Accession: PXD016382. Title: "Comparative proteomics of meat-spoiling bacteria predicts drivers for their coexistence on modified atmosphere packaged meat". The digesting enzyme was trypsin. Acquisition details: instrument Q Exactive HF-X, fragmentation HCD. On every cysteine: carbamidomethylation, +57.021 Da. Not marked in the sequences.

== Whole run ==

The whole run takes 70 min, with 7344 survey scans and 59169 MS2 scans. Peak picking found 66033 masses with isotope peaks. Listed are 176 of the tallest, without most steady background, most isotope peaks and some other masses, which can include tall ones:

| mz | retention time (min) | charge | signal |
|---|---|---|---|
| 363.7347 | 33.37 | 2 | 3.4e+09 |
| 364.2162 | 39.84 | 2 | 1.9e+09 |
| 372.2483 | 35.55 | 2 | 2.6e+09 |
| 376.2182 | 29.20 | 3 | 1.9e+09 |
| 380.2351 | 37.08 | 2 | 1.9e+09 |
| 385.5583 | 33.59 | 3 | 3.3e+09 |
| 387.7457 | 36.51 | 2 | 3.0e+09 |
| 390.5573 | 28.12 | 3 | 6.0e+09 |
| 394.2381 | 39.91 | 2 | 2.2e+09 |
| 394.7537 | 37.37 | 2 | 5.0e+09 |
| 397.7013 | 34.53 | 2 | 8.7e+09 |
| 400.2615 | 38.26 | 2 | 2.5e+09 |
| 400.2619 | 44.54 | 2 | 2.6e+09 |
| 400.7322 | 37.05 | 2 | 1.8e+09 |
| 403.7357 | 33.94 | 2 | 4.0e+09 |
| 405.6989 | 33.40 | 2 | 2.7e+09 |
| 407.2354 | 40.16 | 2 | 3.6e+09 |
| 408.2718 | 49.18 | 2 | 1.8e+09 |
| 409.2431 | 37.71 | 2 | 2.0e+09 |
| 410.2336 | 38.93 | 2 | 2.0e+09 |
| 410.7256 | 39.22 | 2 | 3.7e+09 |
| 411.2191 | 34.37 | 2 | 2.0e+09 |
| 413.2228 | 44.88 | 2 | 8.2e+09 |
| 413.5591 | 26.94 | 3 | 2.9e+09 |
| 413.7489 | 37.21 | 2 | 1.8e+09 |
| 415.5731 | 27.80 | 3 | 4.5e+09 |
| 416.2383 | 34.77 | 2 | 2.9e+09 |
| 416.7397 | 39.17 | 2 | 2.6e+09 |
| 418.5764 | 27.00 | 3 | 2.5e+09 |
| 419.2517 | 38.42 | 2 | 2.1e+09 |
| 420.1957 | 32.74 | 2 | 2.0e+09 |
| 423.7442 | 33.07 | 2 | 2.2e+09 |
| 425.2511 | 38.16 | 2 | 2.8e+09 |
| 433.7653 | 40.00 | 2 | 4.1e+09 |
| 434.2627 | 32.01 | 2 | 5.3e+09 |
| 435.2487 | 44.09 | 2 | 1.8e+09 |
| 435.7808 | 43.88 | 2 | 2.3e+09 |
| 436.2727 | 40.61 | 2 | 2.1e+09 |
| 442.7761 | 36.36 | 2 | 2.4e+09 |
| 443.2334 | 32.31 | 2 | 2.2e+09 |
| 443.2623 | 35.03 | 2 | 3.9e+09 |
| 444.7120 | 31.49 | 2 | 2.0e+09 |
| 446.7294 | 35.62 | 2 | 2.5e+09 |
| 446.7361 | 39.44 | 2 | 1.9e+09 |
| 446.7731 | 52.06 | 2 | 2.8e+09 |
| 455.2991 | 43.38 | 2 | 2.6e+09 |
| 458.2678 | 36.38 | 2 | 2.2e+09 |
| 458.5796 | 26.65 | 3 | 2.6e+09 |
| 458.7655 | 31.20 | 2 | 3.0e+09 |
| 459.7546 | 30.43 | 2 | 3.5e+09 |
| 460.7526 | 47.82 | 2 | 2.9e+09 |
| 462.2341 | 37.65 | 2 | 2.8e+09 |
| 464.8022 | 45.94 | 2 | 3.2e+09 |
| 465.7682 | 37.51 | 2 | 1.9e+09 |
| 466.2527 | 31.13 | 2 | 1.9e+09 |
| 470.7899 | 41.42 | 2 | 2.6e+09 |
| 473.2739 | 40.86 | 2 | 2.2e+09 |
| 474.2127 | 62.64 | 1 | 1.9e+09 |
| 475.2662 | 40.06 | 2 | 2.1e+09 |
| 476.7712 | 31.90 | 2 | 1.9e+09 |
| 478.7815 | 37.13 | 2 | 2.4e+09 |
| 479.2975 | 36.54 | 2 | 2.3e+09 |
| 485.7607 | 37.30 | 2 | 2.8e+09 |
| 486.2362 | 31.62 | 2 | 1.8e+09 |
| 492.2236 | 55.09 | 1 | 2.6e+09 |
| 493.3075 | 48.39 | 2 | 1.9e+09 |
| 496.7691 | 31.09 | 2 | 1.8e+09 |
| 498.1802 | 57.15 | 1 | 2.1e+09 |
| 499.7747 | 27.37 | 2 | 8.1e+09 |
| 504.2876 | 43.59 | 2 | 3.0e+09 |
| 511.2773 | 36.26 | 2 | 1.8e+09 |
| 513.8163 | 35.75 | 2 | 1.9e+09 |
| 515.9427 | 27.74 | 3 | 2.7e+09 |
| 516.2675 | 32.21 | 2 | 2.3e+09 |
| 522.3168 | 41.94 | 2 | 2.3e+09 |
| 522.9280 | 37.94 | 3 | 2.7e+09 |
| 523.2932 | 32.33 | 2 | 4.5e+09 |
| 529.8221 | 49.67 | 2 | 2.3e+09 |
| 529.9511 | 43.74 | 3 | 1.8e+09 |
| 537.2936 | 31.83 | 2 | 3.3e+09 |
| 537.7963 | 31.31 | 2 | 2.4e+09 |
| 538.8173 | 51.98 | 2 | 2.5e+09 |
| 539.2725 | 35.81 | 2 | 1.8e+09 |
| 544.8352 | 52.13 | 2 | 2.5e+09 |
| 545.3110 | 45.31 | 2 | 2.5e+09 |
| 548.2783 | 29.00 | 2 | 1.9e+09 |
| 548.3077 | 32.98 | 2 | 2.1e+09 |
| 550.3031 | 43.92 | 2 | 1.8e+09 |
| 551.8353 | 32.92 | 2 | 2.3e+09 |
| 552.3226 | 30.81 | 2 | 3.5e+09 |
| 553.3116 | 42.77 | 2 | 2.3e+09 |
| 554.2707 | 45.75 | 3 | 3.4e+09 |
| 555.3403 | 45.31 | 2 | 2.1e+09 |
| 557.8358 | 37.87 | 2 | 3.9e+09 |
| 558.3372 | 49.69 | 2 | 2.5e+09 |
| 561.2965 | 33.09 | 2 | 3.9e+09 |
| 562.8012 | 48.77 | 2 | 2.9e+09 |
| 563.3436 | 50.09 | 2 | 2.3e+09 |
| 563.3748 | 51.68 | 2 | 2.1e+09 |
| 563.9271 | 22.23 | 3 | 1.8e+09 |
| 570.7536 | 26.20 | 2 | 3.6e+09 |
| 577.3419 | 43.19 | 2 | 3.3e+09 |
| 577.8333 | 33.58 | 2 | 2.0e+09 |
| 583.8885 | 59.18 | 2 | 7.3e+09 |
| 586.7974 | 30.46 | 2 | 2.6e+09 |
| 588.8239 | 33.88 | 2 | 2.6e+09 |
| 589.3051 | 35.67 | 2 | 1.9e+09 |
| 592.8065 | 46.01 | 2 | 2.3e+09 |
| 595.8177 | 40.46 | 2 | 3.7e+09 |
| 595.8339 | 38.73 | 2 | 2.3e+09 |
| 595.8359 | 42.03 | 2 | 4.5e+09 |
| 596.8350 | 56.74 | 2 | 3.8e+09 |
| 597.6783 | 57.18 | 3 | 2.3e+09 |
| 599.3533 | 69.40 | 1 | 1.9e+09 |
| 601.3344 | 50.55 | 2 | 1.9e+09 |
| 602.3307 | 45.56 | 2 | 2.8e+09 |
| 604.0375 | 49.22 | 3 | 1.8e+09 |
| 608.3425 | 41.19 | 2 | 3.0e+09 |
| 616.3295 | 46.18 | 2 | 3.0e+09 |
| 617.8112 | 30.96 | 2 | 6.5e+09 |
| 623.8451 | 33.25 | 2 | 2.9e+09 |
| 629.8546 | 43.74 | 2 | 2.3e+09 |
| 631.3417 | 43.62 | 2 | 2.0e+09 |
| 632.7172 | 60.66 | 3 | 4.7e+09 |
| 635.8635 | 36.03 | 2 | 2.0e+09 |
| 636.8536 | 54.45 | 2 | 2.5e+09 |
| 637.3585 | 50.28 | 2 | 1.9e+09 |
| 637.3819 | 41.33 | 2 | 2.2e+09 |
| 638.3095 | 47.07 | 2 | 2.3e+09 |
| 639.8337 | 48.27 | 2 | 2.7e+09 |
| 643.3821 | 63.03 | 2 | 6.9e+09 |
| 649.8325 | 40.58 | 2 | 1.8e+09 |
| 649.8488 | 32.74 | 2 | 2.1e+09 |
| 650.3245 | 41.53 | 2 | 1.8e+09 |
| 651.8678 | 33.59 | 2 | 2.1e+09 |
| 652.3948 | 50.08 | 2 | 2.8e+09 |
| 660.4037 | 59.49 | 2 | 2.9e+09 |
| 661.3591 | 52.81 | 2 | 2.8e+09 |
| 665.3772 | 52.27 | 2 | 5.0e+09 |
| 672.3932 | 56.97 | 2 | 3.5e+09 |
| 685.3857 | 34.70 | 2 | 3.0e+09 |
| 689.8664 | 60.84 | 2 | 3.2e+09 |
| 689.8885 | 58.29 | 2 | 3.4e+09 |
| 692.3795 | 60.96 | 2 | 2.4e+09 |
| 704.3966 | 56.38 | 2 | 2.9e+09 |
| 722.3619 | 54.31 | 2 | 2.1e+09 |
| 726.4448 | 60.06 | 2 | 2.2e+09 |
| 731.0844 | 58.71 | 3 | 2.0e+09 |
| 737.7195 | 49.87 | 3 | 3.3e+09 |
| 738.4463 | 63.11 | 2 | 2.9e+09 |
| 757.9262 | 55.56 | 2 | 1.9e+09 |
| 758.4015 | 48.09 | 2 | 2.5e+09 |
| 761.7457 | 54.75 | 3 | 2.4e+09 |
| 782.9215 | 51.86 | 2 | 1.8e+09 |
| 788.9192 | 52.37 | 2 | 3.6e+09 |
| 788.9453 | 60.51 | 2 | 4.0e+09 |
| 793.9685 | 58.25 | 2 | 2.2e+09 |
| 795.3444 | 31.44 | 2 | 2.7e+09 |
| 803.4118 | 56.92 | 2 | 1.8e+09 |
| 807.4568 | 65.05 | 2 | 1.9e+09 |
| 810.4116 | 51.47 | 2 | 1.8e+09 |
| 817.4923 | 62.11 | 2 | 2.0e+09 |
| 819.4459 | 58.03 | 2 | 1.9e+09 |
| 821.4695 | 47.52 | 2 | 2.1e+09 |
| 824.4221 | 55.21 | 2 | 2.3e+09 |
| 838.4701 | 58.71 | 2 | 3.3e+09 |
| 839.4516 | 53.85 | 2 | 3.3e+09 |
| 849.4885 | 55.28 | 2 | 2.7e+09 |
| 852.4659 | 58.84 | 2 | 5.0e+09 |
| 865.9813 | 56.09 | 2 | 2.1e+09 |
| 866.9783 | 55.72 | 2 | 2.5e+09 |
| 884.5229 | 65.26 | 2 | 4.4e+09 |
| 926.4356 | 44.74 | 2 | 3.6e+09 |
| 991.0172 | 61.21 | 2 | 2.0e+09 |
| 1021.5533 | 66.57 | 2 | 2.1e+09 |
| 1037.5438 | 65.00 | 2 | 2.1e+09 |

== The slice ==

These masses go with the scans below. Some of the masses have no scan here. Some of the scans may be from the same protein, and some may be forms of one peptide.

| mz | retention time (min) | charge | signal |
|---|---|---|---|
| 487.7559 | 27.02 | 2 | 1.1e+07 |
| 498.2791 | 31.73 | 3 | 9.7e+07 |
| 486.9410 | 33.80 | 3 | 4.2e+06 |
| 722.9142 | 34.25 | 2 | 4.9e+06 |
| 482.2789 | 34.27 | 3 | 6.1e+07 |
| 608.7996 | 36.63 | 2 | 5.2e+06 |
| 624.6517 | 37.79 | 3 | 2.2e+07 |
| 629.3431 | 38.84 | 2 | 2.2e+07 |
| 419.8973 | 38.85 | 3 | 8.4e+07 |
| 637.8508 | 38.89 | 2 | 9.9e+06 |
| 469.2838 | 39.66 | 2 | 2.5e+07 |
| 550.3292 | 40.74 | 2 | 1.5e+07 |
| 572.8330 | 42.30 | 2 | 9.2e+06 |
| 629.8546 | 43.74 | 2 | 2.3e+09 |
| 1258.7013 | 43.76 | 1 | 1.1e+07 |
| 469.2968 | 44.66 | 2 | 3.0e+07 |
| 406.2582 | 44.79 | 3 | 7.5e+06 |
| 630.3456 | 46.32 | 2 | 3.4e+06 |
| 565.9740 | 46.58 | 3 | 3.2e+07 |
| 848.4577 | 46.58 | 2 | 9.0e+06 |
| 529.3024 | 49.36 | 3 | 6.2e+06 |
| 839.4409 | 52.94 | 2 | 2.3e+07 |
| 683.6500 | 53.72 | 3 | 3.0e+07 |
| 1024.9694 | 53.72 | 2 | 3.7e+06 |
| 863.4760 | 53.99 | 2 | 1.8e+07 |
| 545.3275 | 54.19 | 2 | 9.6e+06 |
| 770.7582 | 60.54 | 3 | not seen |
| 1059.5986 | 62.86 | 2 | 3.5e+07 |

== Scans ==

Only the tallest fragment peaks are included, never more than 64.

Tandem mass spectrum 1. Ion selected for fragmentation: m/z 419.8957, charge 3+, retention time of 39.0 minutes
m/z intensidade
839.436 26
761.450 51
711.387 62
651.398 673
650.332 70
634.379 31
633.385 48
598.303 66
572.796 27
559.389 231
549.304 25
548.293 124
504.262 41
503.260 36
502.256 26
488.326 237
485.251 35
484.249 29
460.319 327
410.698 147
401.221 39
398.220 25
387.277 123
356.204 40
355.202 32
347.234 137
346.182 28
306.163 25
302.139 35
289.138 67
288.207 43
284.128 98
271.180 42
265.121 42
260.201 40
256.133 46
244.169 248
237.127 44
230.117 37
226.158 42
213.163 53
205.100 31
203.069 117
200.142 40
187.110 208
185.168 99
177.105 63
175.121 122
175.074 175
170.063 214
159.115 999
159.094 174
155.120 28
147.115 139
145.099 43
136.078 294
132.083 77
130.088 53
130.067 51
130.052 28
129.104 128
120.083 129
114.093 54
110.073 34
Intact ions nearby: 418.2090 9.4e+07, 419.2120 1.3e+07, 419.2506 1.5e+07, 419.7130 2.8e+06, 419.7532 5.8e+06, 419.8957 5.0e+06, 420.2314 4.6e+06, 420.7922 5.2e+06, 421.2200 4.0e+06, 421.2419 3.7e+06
Fragment annotation:
- immonium H, 110.073
- immonium F, 120.083
- y1-H2O, 129.104
- y1-NH3, 130.088
- y1, 147.115
- y3, 398.220
- b4-H2O, 401.221
- y10 2+, 572.796
- y5, 598.303
- y6, 711.387
Match: IGFTQLAEHNK (90%)

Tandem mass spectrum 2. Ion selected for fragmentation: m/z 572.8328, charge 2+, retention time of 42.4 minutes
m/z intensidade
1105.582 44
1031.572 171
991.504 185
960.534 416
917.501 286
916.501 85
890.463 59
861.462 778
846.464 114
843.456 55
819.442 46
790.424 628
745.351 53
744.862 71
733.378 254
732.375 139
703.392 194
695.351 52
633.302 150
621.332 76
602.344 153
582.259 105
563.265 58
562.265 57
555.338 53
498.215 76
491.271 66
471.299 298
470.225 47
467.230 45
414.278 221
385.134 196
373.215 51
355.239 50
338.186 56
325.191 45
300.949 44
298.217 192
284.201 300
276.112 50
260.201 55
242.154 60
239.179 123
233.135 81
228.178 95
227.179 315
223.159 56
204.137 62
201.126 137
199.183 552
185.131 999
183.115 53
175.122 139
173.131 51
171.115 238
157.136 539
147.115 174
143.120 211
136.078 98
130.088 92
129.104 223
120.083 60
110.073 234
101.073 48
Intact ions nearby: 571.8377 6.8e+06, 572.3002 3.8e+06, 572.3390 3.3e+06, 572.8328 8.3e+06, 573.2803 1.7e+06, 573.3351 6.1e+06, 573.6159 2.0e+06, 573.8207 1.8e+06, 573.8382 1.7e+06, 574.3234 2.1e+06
Fragment annotation:
- y1-H2O, 129.104
- y1-NH3, 130.088
- int AV-CO, 143.120
- y1, 147.115
- a2, 157.136
- int AV, 171.115
- b2, 185.131
- int AVA, 242.154
- y2, 260.201
- b3, 284.201
- int GPGL, 325.191
- b4, 355.239
- y4, 414.278
- y5, 471.299
- y6, 602.344
- y7, 703.392
- y8, 790.424
- y9-H2O, 843.456
- y9, 861.462
- y10, 960.534
- y11, 1031.572
Match: LAVASTMGPGLK (99%)

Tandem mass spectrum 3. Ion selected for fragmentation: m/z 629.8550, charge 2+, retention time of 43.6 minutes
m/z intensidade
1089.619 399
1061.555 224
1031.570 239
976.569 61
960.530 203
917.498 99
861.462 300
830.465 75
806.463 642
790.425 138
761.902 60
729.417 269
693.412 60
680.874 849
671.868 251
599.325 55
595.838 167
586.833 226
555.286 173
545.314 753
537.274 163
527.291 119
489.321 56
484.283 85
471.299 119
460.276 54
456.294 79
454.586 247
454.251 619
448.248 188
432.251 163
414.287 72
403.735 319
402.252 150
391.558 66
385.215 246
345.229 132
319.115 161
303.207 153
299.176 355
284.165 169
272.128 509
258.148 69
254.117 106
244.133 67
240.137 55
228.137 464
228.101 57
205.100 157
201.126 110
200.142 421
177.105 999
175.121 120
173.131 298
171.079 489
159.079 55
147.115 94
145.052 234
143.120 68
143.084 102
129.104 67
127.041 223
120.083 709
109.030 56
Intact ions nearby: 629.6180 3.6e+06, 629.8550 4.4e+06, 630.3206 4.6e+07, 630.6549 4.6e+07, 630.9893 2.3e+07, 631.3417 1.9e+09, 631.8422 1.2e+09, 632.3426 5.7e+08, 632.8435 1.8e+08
Compared with scan 2, the neutral mass is about 114.04 Da heavier. Shared peaks include that scan's y1, y5, y8, y9, y10 and y11. Shifted by that mass: scan 2's b2 to 299.176 (b3 here).
Fragment annotation:
- y1-H2O, 129.104
- y1, 147.115
- a2, 200.142
- b2, 228.137
- b3, 299.176
- y5, 471.299
- y8, 790.425
- y9, 861.462
- y10, 960.530
- y11, 1031.570
Match: NLAVASTMGPGLK (99%)

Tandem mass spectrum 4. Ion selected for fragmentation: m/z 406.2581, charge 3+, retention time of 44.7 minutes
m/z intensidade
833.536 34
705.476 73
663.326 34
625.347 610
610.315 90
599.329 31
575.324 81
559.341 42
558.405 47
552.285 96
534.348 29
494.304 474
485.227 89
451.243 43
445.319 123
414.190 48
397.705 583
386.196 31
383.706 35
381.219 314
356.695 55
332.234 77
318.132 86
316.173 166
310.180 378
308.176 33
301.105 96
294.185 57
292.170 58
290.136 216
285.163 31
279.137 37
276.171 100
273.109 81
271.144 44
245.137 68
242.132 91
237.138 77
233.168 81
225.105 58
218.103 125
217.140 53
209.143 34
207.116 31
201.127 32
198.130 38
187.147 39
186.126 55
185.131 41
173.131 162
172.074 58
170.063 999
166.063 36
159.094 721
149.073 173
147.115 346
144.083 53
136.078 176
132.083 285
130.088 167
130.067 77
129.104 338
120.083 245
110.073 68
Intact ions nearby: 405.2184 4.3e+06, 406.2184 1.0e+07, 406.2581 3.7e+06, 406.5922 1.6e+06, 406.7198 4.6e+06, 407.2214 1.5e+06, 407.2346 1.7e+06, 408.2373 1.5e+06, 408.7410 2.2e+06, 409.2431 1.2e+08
Fragment annotation:
- immonium F, 120.083
- a2, 129.104
- y1-NH3, 130.088
- y1, 147.115
- b3, 271.144
- y3, 332.234
- y4, 445.319
- y5, 558.405
- y6, 705.476
- y7, 833.536
Match: VGNLQFIIGKK (99%)

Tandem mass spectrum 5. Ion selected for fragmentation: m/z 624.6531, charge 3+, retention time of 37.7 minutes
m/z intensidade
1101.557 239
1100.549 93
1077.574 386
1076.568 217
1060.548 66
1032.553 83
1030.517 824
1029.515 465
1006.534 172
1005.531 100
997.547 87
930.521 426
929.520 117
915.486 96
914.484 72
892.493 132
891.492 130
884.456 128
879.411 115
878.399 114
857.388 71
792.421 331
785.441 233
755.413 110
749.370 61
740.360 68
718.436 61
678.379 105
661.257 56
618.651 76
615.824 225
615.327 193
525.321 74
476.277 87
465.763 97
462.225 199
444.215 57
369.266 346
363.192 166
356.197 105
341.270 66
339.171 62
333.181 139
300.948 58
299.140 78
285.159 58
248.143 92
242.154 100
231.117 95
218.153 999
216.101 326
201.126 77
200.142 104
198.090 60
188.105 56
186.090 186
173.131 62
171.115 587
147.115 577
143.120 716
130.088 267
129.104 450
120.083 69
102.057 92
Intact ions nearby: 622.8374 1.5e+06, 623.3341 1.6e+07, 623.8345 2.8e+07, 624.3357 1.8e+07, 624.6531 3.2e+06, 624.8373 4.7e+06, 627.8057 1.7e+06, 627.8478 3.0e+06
Fragment annotation:
- immonium E, 102.057
- immonium F, 120.083
- y1-H2O, 129.104
- y1-NH3, 130.088
- y1, 147.115
- a2, 248.143
- y4, 525.321
- parent-H2O 3+, 618.651
- y12-H2O 2+, 740.360
- y12 2+, 749.370
- y6, 755.413
- b7-H2O, 857.388
- y7, 884.456
- y8, 997.547
Match: QFVENEQLETEHQLK (90%)
Further peaks fit a co-eluting peptide: AVANVNTTISEK [z=2] - b2 171.115, b3 242.154, b4 356.197, y3 363.192, y4 476.277, y6 678.379, y7 792.421, y8 891.492, y9 1005.531, y10 1076.568

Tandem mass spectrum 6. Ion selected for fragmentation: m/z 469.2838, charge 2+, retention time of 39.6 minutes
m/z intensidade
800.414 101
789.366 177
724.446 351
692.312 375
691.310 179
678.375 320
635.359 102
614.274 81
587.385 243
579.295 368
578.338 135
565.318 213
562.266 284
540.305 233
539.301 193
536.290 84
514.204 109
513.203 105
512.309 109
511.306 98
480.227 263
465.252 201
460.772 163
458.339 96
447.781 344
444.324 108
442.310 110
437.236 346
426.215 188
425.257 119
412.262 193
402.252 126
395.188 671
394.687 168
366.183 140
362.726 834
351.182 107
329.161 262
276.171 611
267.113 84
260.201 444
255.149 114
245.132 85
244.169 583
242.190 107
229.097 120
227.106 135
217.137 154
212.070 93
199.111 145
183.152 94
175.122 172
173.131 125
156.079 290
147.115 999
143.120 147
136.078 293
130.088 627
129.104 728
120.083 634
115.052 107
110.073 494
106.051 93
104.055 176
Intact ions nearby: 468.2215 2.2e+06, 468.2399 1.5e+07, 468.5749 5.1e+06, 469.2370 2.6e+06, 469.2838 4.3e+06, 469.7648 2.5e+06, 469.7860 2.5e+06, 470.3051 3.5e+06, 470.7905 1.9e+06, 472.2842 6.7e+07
Fragment annotation:
- immonium H, 110.073
- b1, 115.052
- y1-H2O, 129.104
- y1-NH3, 130.088
- y1, 147.115
- y2-H2O, 242.190
- y2, 260.201
- b3, 351.182
- y6 2+, 362.726
- int VHE, 366.183
- y7 2+, 412.262
- y4, 458.339
- parent-NH3 2+, 460.772
- int VHEV, 465.252
- b4, 480.227
- b5, 579.295
- y5, 587.385
- y6, 724.446
Match: [Carbamyl]-AVHEVVLK (90%)

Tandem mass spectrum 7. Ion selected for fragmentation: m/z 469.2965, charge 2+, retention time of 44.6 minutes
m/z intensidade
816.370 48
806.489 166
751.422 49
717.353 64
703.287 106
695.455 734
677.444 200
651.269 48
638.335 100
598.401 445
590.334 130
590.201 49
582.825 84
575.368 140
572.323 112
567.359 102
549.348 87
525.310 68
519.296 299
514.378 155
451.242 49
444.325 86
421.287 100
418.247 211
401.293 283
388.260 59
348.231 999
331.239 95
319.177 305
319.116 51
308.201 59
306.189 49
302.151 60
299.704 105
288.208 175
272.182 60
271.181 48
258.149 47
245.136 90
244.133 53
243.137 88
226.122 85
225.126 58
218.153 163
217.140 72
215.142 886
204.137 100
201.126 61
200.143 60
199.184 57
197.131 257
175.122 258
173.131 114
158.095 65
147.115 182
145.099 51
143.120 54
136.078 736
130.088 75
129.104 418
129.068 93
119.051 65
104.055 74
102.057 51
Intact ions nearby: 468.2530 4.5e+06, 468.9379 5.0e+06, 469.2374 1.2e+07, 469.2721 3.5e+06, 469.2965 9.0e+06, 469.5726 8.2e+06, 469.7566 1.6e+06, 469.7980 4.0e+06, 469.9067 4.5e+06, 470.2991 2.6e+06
Fragment annotation:
- a1, 102.057
- y1-H2O, 129.104
- y1-NH3, 130.088
- y1, 147.115
- a2, 215.142
- b2-H2O, 225.126
- b2, 243.137
- y2-NH3, 258.149
- y5 2+, 299.704
- int IPP, 308.201
- y6 2+, 348.231
- y3, 388.260
- int IPPL, 421.287
- int PPLLQ, 549.348
- y5, 598.401
- y6, 695.455
Match: EIPPLLQK (90%)

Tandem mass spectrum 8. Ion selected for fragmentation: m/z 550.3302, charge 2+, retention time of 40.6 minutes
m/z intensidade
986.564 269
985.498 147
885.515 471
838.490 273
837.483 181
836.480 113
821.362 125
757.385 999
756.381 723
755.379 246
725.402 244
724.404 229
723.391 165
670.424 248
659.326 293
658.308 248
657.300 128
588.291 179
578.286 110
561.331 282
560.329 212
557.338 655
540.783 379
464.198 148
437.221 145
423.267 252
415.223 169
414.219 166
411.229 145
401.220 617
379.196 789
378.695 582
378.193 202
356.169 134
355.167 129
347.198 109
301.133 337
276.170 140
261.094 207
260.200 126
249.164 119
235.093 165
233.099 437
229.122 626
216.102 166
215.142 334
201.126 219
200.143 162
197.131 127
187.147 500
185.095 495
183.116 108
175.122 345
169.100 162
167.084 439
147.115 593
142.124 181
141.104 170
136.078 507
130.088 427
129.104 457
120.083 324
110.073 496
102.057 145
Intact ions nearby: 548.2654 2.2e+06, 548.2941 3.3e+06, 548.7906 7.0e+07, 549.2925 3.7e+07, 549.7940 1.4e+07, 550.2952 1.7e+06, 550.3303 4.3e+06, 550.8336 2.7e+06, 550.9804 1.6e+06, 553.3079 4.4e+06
Fragment annotation:
- immonium E, 102.057
- y1-H2O, 129.104
- y1-NH3, 130.088
- y1, 147.115
- a2, 187.147
- b2-H2O, 197.131
- b2, 215.142
- y3, 347.198
- y5, 557.338
- y6, 670.424
- y8, 885.515
- y9, 986.564
Match: ITSQLPLAEK (99%)

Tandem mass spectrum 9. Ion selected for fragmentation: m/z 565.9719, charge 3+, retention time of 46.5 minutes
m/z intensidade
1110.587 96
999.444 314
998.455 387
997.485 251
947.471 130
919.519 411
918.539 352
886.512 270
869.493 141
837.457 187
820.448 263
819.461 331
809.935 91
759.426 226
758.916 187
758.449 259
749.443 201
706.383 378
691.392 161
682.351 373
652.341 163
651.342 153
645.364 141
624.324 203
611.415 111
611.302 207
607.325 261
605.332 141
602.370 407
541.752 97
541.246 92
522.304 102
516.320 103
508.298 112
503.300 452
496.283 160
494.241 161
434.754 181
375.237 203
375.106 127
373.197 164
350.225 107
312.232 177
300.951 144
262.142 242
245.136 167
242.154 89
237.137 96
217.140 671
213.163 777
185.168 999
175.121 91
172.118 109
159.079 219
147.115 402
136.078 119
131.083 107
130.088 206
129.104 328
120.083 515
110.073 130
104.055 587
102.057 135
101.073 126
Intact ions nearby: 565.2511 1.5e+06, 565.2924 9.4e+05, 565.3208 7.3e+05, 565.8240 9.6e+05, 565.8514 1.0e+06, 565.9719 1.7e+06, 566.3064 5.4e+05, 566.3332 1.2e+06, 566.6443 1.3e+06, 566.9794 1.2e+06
Fragment annotation:
- immonium Q, 101.073
- immonium E, 102.057
- immonium H, 110.073
- immonium F, 120.083
- y1, 175.121
- y3, 375.237
- b4, 494.241
- y4, 503.300
- y5, 602.370
- b5, 607.325
- y6, 749.443
- b8, 947.471
Match: LNHELPNEFVQLSR (99%)

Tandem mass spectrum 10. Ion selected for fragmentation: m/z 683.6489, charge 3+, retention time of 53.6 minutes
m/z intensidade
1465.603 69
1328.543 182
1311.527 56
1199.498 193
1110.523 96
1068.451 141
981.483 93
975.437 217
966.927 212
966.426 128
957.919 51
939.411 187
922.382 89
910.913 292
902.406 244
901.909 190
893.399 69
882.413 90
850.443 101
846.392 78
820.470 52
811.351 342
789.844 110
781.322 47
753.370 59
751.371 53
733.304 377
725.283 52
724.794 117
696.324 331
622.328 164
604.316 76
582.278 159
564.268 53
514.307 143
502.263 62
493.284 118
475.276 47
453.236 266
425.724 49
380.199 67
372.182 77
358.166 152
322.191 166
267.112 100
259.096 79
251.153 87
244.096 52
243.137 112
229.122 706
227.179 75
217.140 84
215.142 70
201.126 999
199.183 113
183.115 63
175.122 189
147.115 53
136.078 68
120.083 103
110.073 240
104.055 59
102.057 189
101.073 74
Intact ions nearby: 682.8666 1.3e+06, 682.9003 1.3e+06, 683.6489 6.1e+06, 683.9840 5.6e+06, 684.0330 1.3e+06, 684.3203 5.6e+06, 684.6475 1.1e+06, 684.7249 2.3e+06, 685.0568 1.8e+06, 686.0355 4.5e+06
Fragment annotation:
- immonium Q, 101.073
- immonium E, 102.057
- immonium M, 104.055
- immonium H, 110.073
- immonium F, 120.083
- y1, 175.122
- int LL-CO, 199.183
- a2, 201.126
- int EL-CO, 215.142
- int LL, 227.179
- b2, 229.122
- int EL, 243.137
- int QD, 244.096
- int LH, 251.153
- int EE, 259.096
- int HE, 267.112
- y2, 322.191
- b3, 358.166
- int EEL, 372.182
- int LHE, 380.199
- b7 2+, 425.724
- y3, 453.236
- int ELLH, 493.284
- y4-H2O, 564.268
- y4, 582.278
- y5, 696.324
- y11-NH3 2+, 724.794
- y11 2+, 733.304
- y12 2+, 789.844
- y6, 811.351
- y13 2+, 846.392
- b7, 850.443
- y14-H2O 2+, 901.909
- y14-NH3 2+, 902.406
- y14 2+, 910.913
- y7-NH3, 922.382
- y7, 939.411
- y15-H2O 2+, 966.426
- y15-NH3 2+, 966.927
- y15 2+, 975.437
- b8, 981.483
- y8, 1068.451
- b9, 1110.523
- y9, 1199.498
- y10-NH3, 1311.527
- y10, 1328.543
- y11, 1465.603
Match: VEELLHEMEQDNEMFR (99%)

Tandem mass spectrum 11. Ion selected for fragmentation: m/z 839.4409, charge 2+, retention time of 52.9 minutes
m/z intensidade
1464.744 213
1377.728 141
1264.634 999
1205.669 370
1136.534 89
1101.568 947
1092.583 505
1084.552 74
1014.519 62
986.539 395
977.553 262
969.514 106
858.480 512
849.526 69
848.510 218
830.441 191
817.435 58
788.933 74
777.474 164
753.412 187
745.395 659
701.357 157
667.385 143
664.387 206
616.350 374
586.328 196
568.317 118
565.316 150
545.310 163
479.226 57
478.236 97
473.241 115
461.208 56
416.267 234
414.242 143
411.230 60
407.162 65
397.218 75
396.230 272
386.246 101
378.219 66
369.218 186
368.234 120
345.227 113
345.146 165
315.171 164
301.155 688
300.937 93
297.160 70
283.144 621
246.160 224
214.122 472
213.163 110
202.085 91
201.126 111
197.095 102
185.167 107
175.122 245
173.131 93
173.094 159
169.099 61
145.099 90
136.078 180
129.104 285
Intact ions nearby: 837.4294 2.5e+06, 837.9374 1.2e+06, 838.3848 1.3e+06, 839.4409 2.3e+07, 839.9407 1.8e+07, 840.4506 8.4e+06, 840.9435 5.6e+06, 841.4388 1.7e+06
Fragment annotation:
- immonium Y, 136.078
- int SL-CO, 173.131
- y1, 175.122
- b2-NH3, 197.095
- int SL, 201.126
- int NS, 202.085
- b2, 214.122
- y2, 246.160
- b3-H2O, 283.144
- int NSL-H2O, 297.160
- b3, 301.155
- int NSL, 315.171
- y3, 345.227
- a4, 386.246
- b4-H2O, 396.230
- b4-NH3, 397.218
- int YDQ, 407.162
- b4, 414.242
- y4, 416.267
- int NSLY, 478.236
- y5, 545.310
- y6, 616.350
- y7, 745.395
- y8, 858.480
- y9-NH3, 969.514
- y9, 986.539
- y10-NH3, 1084.552
- y10, 1101.568
- y11, 1264.634
- y12, 1377.728
- y13, 1464.744
Match: VNSLYDQLEAEAVAR (99%)
Further peaks fit a co-eluting peptide: TAGDKLDEAIVNYIR [z=2] - b2 173.094, b4 345.146, b5 473.241, y4 565.316, b6 586.328, y5 664.387, b7 701.357, y6 777.474, y7 848.510, y8 977.553, b10 1014.519, y9 1092.583, y10 1205.669

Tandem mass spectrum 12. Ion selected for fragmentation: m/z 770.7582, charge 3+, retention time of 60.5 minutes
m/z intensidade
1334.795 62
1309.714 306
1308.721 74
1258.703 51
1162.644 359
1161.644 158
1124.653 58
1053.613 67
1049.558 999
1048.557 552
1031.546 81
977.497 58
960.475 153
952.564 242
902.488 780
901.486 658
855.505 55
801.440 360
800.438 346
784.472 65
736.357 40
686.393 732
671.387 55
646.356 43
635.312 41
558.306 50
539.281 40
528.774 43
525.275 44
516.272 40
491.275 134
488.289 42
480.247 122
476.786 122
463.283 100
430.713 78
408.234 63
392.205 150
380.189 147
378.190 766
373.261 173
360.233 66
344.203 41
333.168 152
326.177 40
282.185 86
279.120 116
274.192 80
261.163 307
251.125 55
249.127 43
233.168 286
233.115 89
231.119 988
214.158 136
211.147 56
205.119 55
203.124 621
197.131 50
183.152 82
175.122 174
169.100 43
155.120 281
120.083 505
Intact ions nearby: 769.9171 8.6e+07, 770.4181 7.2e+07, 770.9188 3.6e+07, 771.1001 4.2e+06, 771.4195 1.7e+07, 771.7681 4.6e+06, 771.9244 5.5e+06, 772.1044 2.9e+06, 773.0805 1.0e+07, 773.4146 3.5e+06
Fragment annotation:
- immonium F, 120.083
- a2, 197.131
- y8 2+, 476.786
- y4, 558.306
- y5, 671.387
- y6, 784.472
- y7, 855.505
- y8, 952.564
- y9, 1053.613
- y10, 1124.653
- y12, 1334.795
Match: [Gln->pyro-Glu]-QIAAM[Oxidation]HPEVPLATPALLFYTK (90%)
Further peaks fit a co-eluting peptide: VMFLFTNPTDVVR [z=2] - y1 175.122, b2 231.119, y2 274.192, y3 373.261, b3 378.190, y4 488.289, b4 491.275, y6 686.393, y7 800.438, y8 901.486, y9 1048.557, y10 1161.644, y11 1308.721

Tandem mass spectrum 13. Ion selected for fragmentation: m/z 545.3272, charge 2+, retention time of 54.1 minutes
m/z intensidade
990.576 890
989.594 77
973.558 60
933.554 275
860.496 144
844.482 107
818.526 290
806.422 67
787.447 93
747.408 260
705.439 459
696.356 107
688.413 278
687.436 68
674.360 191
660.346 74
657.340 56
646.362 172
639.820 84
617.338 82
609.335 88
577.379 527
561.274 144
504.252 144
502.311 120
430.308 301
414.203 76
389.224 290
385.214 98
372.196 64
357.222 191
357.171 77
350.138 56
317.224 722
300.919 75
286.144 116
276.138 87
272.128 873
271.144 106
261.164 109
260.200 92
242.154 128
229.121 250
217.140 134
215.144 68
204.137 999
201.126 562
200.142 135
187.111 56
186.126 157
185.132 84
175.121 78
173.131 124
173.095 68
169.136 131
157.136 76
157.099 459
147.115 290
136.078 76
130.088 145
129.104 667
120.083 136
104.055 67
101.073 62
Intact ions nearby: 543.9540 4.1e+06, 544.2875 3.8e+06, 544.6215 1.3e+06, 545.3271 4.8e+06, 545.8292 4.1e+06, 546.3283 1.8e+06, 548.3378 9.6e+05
Fragment annotation:
- immonium Q, 101.073
- immonium F, 120.083
- a2, 129.104
- y1-NH3, 130.088
- y1, 147.115
- b2, 157.099
- y2-H2O, 186.126
- y2-NH3, 187.111
- int N[Deamidated]L-CO, 201.126
- y2, 204.137
- int N[Deamidated]L, 229.121
- int LQ, 242.154
- int FI, 261.164
- b3, 272.128
- int QF, 276.138
- int GN[Deamidated]L, 286.144
- y3, 317.224
- b4, 385.214
- int LQF, 389.224
- int GN[Deamidated]LQ, 414.203
- y4, 430.308
- int LQFI, 502.311
- int N[Deamidated]LQF, 504.252
- y5, 577.379
- b6, 660.346
- y6-NH3, 688.413
- y6, 705.439
- y7, 818.526
- y8, 933.554
- y9-NH3, 973.558
- y9, 990.576
Match: VGN[Deamidated]LQFIIGK (99%)

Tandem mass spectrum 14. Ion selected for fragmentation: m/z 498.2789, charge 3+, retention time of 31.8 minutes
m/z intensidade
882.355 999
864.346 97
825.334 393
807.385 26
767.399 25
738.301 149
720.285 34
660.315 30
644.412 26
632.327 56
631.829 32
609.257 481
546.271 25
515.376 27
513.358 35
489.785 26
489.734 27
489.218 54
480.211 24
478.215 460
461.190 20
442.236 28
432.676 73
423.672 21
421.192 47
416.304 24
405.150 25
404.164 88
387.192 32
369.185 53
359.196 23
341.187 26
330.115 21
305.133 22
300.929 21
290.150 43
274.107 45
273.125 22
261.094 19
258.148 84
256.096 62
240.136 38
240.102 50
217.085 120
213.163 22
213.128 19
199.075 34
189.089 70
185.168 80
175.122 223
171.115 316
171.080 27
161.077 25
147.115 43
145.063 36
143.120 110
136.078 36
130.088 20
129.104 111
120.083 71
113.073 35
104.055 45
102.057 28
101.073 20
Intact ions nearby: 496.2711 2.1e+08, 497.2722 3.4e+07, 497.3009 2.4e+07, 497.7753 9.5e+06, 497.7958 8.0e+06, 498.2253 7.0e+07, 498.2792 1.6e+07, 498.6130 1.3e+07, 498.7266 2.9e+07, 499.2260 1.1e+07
Fragment annotation:
- y1-NH3, 130.088
- immonium Y, 136.078
- y1, 147.115
- a2, 185.168
- b2, 213.163
- y10-H2O 2+, 631.829
Match: VLQQEYSEQLKK (60%)

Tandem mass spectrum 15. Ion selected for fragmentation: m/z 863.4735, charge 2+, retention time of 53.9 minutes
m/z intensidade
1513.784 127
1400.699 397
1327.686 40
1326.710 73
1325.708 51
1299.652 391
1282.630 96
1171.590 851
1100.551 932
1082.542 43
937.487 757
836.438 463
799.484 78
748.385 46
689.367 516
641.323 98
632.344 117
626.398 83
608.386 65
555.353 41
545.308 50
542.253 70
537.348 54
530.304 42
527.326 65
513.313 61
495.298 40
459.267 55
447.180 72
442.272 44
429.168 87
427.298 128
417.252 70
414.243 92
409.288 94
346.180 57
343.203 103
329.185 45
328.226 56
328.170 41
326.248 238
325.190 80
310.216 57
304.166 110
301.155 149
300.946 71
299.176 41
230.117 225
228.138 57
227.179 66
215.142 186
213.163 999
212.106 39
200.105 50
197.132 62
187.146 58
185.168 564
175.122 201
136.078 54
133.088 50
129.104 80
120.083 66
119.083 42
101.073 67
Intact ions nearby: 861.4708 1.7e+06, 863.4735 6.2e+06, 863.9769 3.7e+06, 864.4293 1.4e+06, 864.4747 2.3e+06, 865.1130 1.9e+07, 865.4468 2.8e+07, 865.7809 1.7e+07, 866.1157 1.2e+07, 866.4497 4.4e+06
Fragment annotation:
- immonium Q, 101.073
- immonium F, 120.083
- immonium Y, 136.078
- y1, 175.122
- a2, 185.168
- int LT-CO, 187.146
- int LT-H2O, 197.132
- int QA, 200.105
- int TQ-H2O, 212.106
- b2, 213.163
- int LT, 215.142
- int LL, 227.179
- int TQ, 230.117
- int TQA, 301.155
- y2, 304.166
- int LLT-H2O, 310.216
- int LTQ-H2O, 325.190
- b3, 326.248
- int LLT, 328.226
- int SQI, 329.185
- int LTQ, 343.203
- b4-H2O, 409.288
- int LTQA, 414.243
- y3, 417.252
- b4, 427.298
- b5-H2O, 537.348
- y4, 545.308
- b5, 555.353
- b6-H2O, 608.386
- b6, 626.398
- y5, 632.344
- y11-H2O 2+, 641.323
- y6, 689.367
- y13-H2O 2+, 748.385
- y7, 836.438
- y8, 937.487
- y9-H2O, 1082.542
- y9, 1100.551
- y10, 1171.590
- y11-NH3, 1282.630
- y11, 1299.652
- y12, 1400.699
- y13, 1513.784
Match: VLLTQAYTFGSQIER (99%)

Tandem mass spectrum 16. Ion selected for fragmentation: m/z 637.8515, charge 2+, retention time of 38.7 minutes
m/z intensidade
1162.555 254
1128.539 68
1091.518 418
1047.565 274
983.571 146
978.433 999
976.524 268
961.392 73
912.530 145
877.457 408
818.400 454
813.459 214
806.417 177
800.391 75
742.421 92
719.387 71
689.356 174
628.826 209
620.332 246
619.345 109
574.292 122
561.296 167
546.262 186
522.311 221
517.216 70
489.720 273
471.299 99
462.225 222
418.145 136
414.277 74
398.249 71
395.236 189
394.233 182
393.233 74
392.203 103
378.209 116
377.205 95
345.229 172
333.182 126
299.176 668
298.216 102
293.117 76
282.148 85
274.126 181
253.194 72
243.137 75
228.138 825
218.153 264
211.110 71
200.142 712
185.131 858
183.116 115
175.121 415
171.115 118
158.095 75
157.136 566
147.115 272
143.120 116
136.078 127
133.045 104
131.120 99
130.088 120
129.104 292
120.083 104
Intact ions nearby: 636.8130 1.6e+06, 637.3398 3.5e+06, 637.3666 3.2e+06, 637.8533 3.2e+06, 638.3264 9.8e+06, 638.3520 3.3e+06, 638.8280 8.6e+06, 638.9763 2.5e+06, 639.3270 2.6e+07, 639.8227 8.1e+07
Compared with scan 3, the neutral mass is about 15.99 Da heavier. Shared peaks include that scan's b2, b3, y1 and y5. Shifted by that mass: that scan's y8 to 806.417, y9 to 877.457, y10 to 976.524, y11 to 1047.565.
Fragment annotation:
- y1-H2O, 129.104
- y1-NH3, 130.088
- y1, 147.115
- a2, 200.142
- b2-NH3, 211.110
- b2, 228.138
- b3-NH3, 282.148
- b3, 299.176
- b4, 398.249
- y4, 414.277
- y5, 471.299
- y7, 719.387
- y8-CH4SO, 742.421
- y8, 806.417
- y9-CH4SO, 813.459
- y9, 877.457
- y10-CH4SO, 912.530
- y10, 976.524
- y11-CH4SO, 983.571
- y11, 1047.565
Match: NLAVASTM[Oxidation]GPGLK (99%)

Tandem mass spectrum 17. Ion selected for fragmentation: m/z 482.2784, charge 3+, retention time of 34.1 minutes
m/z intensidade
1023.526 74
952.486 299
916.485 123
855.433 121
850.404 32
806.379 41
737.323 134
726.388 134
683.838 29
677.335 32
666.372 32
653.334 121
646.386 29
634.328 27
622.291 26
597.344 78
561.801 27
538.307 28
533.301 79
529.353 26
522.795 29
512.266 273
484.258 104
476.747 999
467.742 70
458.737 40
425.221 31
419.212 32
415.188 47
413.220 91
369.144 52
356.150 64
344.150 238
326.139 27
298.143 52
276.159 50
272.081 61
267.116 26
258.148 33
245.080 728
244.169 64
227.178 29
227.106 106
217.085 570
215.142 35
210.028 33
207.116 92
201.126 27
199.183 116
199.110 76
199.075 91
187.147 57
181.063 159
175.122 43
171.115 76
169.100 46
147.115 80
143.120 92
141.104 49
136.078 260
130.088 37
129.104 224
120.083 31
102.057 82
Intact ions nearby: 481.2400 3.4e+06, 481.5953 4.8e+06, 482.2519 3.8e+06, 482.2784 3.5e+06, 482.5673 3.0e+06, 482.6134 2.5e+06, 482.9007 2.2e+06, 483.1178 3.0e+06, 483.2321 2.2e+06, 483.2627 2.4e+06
Fragment annotation:
- immonium E, 102.057
- y1, 175.122
- a2, 187.147
- b2, 215.142
- y9 2+, 522.795
- y12 2+, 666.372
- y8, 916.485
Match: ITSVKPTALETER (90%)

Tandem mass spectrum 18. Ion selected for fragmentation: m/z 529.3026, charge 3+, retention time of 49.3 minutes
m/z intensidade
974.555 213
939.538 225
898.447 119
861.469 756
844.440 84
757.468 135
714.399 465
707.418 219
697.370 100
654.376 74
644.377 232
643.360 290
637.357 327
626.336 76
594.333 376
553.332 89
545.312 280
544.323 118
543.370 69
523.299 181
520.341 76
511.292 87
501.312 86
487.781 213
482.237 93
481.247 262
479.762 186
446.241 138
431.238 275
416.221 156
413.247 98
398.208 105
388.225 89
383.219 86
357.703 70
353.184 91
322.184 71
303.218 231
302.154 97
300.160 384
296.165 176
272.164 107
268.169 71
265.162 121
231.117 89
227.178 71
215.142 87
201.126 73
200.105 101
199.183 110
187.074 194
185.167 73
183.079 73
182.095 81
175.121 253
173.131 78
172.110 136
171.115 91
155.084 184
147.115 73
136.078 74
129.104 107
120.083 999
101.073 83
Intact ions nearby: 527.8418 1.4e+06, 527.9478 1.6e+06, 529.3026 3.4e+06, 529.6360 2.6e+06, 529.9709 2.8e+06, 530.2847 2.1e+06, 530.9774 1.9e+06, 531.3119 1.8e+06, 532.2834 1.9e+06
Fragment annotation:
- a1, 101.073
- immonium F, 120.083
- int LG, 171.115
- a2, 172.110
- y1, 175.121
- b2-H2O, 182.095
- b2-NH3, 183.079
- int GE, 187.074
- int II-CO, 199.183
- b2, 200.105
- int II, 227.178
- y4 2+, 265.162
- b3-NH3, 296.165
- int LGE, 300.160
- y2, 303.218
- y5 2+, 322.184
- b4-NH3, 353.184
- y6 2+, 357.703
- int LGEI, 413.247
- y7 2+, 431.238
- b5-H2O, 481.247
- y8 2+, 487.781
- parent-H2O 3+, 523.299
- y9 2+, 544.323
- b6-H2O, 594.333
- y5-NH3, 626.336
- y11 2+, 637.357
- y5, 643.360
- y6-NH3, 697.370
- b7-H2O, 707.418
- y6, 714.399
- y7-NH3, 844.440
- y7, 861.469
- y8, 974.555
Match: QALGEIIFANPEKR (99%)

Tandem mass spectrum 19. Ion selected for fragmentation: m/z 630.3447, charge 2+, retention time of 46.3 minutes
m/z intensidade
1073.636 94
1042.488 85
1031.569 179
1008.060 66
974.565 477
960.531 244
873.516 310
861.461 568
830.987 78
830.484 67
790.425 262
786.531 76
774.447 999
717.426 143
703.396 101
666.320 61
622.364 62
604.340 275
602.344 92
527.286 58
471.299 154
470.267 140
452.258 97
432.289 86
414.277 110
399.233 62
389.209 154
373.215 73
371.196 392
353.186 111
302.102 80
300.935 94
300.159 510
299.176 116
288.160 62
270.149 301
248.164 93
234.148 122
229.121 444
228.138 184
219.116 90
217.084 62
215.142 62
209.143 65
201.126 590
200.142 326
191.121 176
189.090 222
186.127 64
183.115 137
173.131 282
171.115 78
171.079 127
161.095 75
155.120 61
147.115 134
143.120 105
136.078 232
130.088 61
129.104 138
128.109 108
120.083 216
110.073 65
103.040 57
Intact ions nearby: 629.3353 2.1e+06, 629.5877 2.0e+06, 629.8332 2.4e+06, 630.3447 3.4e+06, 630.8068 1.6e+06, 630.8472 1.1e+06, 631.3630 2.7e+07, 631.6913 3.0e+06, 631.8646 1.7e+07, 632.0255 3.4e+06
Compared with scan 3, the neutral mass is about 0.98 Da heavier. Recurring here: that scan's y1, y5, y8, y9, y10 and y11. Shifted by that mass: scan 3's b2 to 229.121, b3 to 300.159.
Fragment annotation:
- y1-H2O, 129.104
- y1-NH3, 130.088
- y1, 147.115
- a2, 201.126
- b2, 229.121
- b3, 300.159
- b4, 399.233
- y4, 414.277
- b5-H2O, 452.258
- b5, 470.267
- y5, 471.299
- y6, 602.344
- y7, 703.396
- y8, 790.425
- y9, 861.461
- y10, 960.531
- y11, 1031.569
Match: N[Deamidated]LAVASTMGPGLK (98%)

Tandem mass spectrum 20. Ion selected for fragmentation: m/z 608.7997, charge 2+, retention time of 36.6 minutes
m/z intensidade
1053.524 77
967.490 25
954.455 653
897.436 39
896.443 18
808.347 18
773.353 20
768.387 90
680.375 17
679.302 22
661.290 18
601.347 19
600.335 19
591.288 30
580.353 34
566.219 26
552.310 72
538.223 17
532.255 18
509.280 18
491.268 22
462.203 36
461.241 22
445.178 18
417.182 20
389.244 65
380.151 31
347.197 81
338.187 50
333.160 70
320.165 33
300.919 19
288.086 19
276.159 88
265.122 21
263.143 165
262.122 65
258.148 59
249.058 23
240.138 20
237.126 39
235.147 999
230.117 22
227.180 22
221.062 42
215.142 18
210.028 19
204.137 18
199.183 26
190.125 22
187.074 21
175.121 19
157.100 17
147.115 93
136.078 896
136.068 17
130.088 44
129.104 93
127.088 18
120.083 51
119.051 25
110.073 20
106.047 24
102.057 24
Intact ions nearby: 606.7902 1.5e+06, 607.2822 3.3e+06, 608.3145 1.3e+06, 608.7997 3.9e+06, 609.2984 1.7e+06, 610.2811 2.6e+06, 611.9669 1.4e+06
Fragment annotation:
- immonium E, 102.057
- y1-H2O, 129.104
- y1-NH3, 130.088
- immonium Y, 136.078
- y1, 147.115
- int VG, 157.100
- int GE, 187.074
- a2, 235.147
- y2-H2O, 258.148
- b2, 263.143
- y2, 276.159
- b3, 320.165
- int SEY, 380.151
- y3, 389.244
- y4, 552.310
- y6, 768.387
- y7, 897.436
- y8, 954.455
- y9, 1053.524
Match: YVGESEYLEK (99%)

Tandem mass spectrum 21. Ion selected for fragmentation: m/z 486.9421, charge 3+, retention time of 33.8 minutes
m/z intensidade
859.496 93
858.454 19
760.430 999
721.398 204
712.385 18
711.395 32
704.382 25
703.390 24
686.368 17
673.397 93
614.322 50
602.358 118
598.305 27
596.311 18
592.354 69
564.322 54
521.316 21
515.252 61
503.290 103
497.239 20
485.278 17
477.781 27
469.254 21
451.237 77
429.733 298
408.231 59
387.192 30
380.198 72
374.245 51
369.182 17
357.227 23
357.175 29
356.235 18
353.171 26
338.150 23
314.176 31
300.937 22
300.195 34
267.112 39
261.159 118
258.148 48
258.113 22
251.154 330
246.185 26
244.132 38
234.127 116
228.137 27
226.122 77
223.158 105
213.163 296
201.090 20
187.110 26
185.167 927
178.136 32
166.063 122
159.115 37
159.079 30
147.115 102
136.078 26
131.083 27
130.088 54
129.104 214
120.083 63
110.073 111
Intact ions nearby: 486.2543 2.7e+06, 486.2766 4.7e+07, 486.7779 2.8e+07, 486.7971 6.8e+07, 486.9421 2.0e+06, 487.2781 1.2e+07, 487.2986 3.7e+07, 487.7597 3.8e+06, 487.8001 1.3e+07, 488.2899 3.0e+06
Fragment annotation:
- immonium H, 110.073
- immonium F, 120.083
- y1-H2O, 129.104
- y1-NH3, 130.088
- y2 2+, 131.083
- y1, 147.115
- y2-NH3, 244.132
- y2, 261.159
- int EAL, 314.176
- int HEA, 338.150
- int LHE, 380.198
- y3, 408.231
- y7 2+, 429.733
- int LHEA, 451.237
- b4, 485.278
- y4, 521.316
- y5, 592.354
- y6-H2O, 703.390
- y6, 721.398
- y7, 858.454
Match: DIQKLHEALFNK at M+3 (80%) or DIQ[Deamidated]KLHEALFNK at M+2 (10%)

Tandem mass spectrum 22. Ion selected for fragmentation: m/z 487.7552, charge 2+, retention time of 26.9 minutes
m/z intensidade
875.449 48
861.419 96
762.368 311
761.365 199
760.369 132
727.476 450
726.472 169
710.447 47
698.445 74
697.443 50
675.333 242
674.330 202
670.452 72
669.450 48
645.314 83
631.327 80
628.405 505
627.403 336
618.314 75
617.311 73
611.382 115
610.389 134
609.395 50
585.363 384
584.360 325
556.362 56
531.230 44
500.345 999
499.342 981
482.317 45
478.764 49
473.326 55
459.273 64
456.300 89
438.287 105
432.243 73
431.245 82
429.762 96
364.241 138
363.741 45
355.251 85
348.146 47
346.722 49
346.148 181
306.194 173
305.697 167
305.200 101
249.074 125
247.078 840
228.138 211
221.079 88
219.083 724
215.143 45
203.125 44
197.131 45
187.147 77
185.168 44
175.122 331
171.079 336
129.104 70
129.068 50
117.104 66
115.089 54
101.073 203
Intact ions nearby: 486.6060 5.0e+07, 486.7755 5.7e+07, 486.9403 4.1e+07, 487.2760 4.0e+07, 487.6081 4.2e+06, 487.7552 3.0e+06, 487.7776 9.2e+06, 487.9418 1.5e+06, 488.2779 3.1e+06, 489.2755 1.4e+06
Fragment annotation:
- y1, 175.122
- a2, 187.147
- b2-H2O, 197.131
- b2, 215.143
- y4, 459.273
- y6, 631.327
- y7, 760.369
- y8, 861.419
Match: ITEGDGINR (90%)
Further peaks fit a co-eluting peptide: RVVTQLSGGEQQR [z=3] - b3 355.251, y3 431.245, b4 456.300, b5 584.360, y5 617.311, y6 674.330, b6 697.443, y7 761.365

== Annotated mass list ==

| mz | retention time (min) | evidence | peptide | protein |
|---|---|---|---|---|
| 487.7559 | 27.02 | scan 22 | ITEGDGINR | coaE |
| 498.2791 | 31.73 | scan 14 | VLQQEYSEQLKK (uncertain) | Septation ring formation regulator EzrA (A0A291KI27), if the peptide is right |
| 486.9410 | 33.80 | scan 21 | DIQKLHEALFNK at M+3 (uncertain) | Glyoxalase/bleomycin resistance/extradiol dioxygenase family protein (A0A1D2LUW3) |
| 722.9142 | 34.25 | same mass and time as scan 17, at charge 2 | ITSVKPTALETER | Septation ring formation regulator EzrA (A0A291KI27) |
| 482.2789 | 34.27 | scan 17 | ITSVKPTALETER | Septation ring formation regulator EzrA (A0A291KI27) |
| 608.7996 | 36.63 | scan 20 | YVGESEYLEK | rplA |
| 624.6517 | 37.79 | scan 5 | QFVENEQLETEHQLK | Septation ring formation regulator EzrA (A0A291KI27) |
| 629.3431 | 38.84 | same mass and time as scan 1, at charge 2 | IGFTQLAEHNK | Glyoxalase/bleomycin resistance/extradiol dioxygenase family protein (A0A1D2LUW3) |
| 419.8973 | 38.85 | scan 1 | IGFTQLAEHNK | Glyoxalase/bleomycin resistance/extradiol dioxygenase family protein (A0A1D2LUW3) |
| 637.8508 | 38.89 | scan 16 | NLAVASTM[Oxidation]GPGLK | rplA |
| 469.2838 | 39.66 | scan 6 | [Carbamyl]-AVHEVVLK | rplA |
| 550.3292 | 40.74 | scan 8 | ITSQLPLAEK | coaE |
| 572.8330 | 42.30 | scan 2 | LAVASTMGPGLK | rplA |
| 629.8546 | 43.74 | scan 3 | NLAVASTMGPGLK | rplA |
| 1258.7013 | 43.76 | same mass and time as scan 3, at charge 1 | NLAVASTMGPGLK | rplA |
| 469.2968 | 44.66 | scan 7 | EIPPLLQK | Septation ring formation regulator EzrA (A0A291KI27) |
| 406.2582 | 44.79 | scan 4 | VGNLQFIIGKK | rplA |
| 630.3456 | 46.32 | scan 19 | N[Deamidated]LAVASTMGPGLK | rplA |
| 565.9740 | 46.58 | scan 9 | LNHELPNEFVQLSR | Septation ring formation regulator EzrA (A0A291KI27) |
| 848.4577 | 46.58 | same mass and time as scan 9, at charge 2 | LNHELPNEFVQLSR | Septation ring formation regulator EzrA (A0A291KI27) |
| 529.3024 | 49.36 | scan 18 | QALGEIIFANPEKR | coaE |
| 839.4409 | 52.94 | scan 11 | VNSLYDQLEAEAVAR | Septation ring formation regulator EzrA (A0A291KI27) |
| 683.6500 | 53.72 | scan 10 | VEELLHEMEQDNEMFR | Septation ring formation regulator EzrA (A0A291KI27) |
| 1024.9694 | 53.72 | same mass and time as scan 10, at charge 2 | VEELLHEMEQDNEMFR | Septation ring formation regulator EzrA (A0A291KI27) |
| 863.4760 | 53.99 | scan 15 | VLLTQAYTFGSQIER | Septation ring formation regulator EzrA (A0A291KI27) |
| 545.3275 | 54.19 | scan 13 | VGN[Deamidated]LQFIIGK | rplA |
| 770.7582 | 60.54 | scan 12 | [Gln->pyro-Glu]-QIAAM[Oxidation]HPEVPLATPALLFYTK | Glyoxalase/bleomycin resistance/extradiol dioxygenase family protein (A0A1D2LUW3) |
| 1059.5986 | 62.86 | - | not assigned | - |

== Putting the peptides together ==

- Scans 1, 12 and 21: 3 peptides of Glyoxalase/bleomycin resistance/extradiol dioxygenase family protein (CNY62_04665, A0A1D2LUW3). These scans cover residues 26-36 and 61-93 of its 124 residues.
- Scans 2, 3, 4, 6, 13, 16, 19 and 20: 6 peptides of Large ribosomal subunit protein uL1 (rplA, A0A1D2KCY2). These scans cover residues 94-103, 168-178, 191-198 and 211-223 of its 230 residues.
- Scans 5, 7, 9, 10, 11, 15 and 17: 7 peptides of Septation ring formation regulator EzrA (CNY62_09255, A0A291KI27). These scans cover residues 97-125, 168-182, 229-250 and 304-333 of its 582 residues. Scan 14 may belong here too.
- Scans 8, 18 and 22: 3 peptides of Dephospho-CoA kinase (coaE, A0A1D2K8R8). These scans cover residues 58-80 and 158-167 of its 199 residues.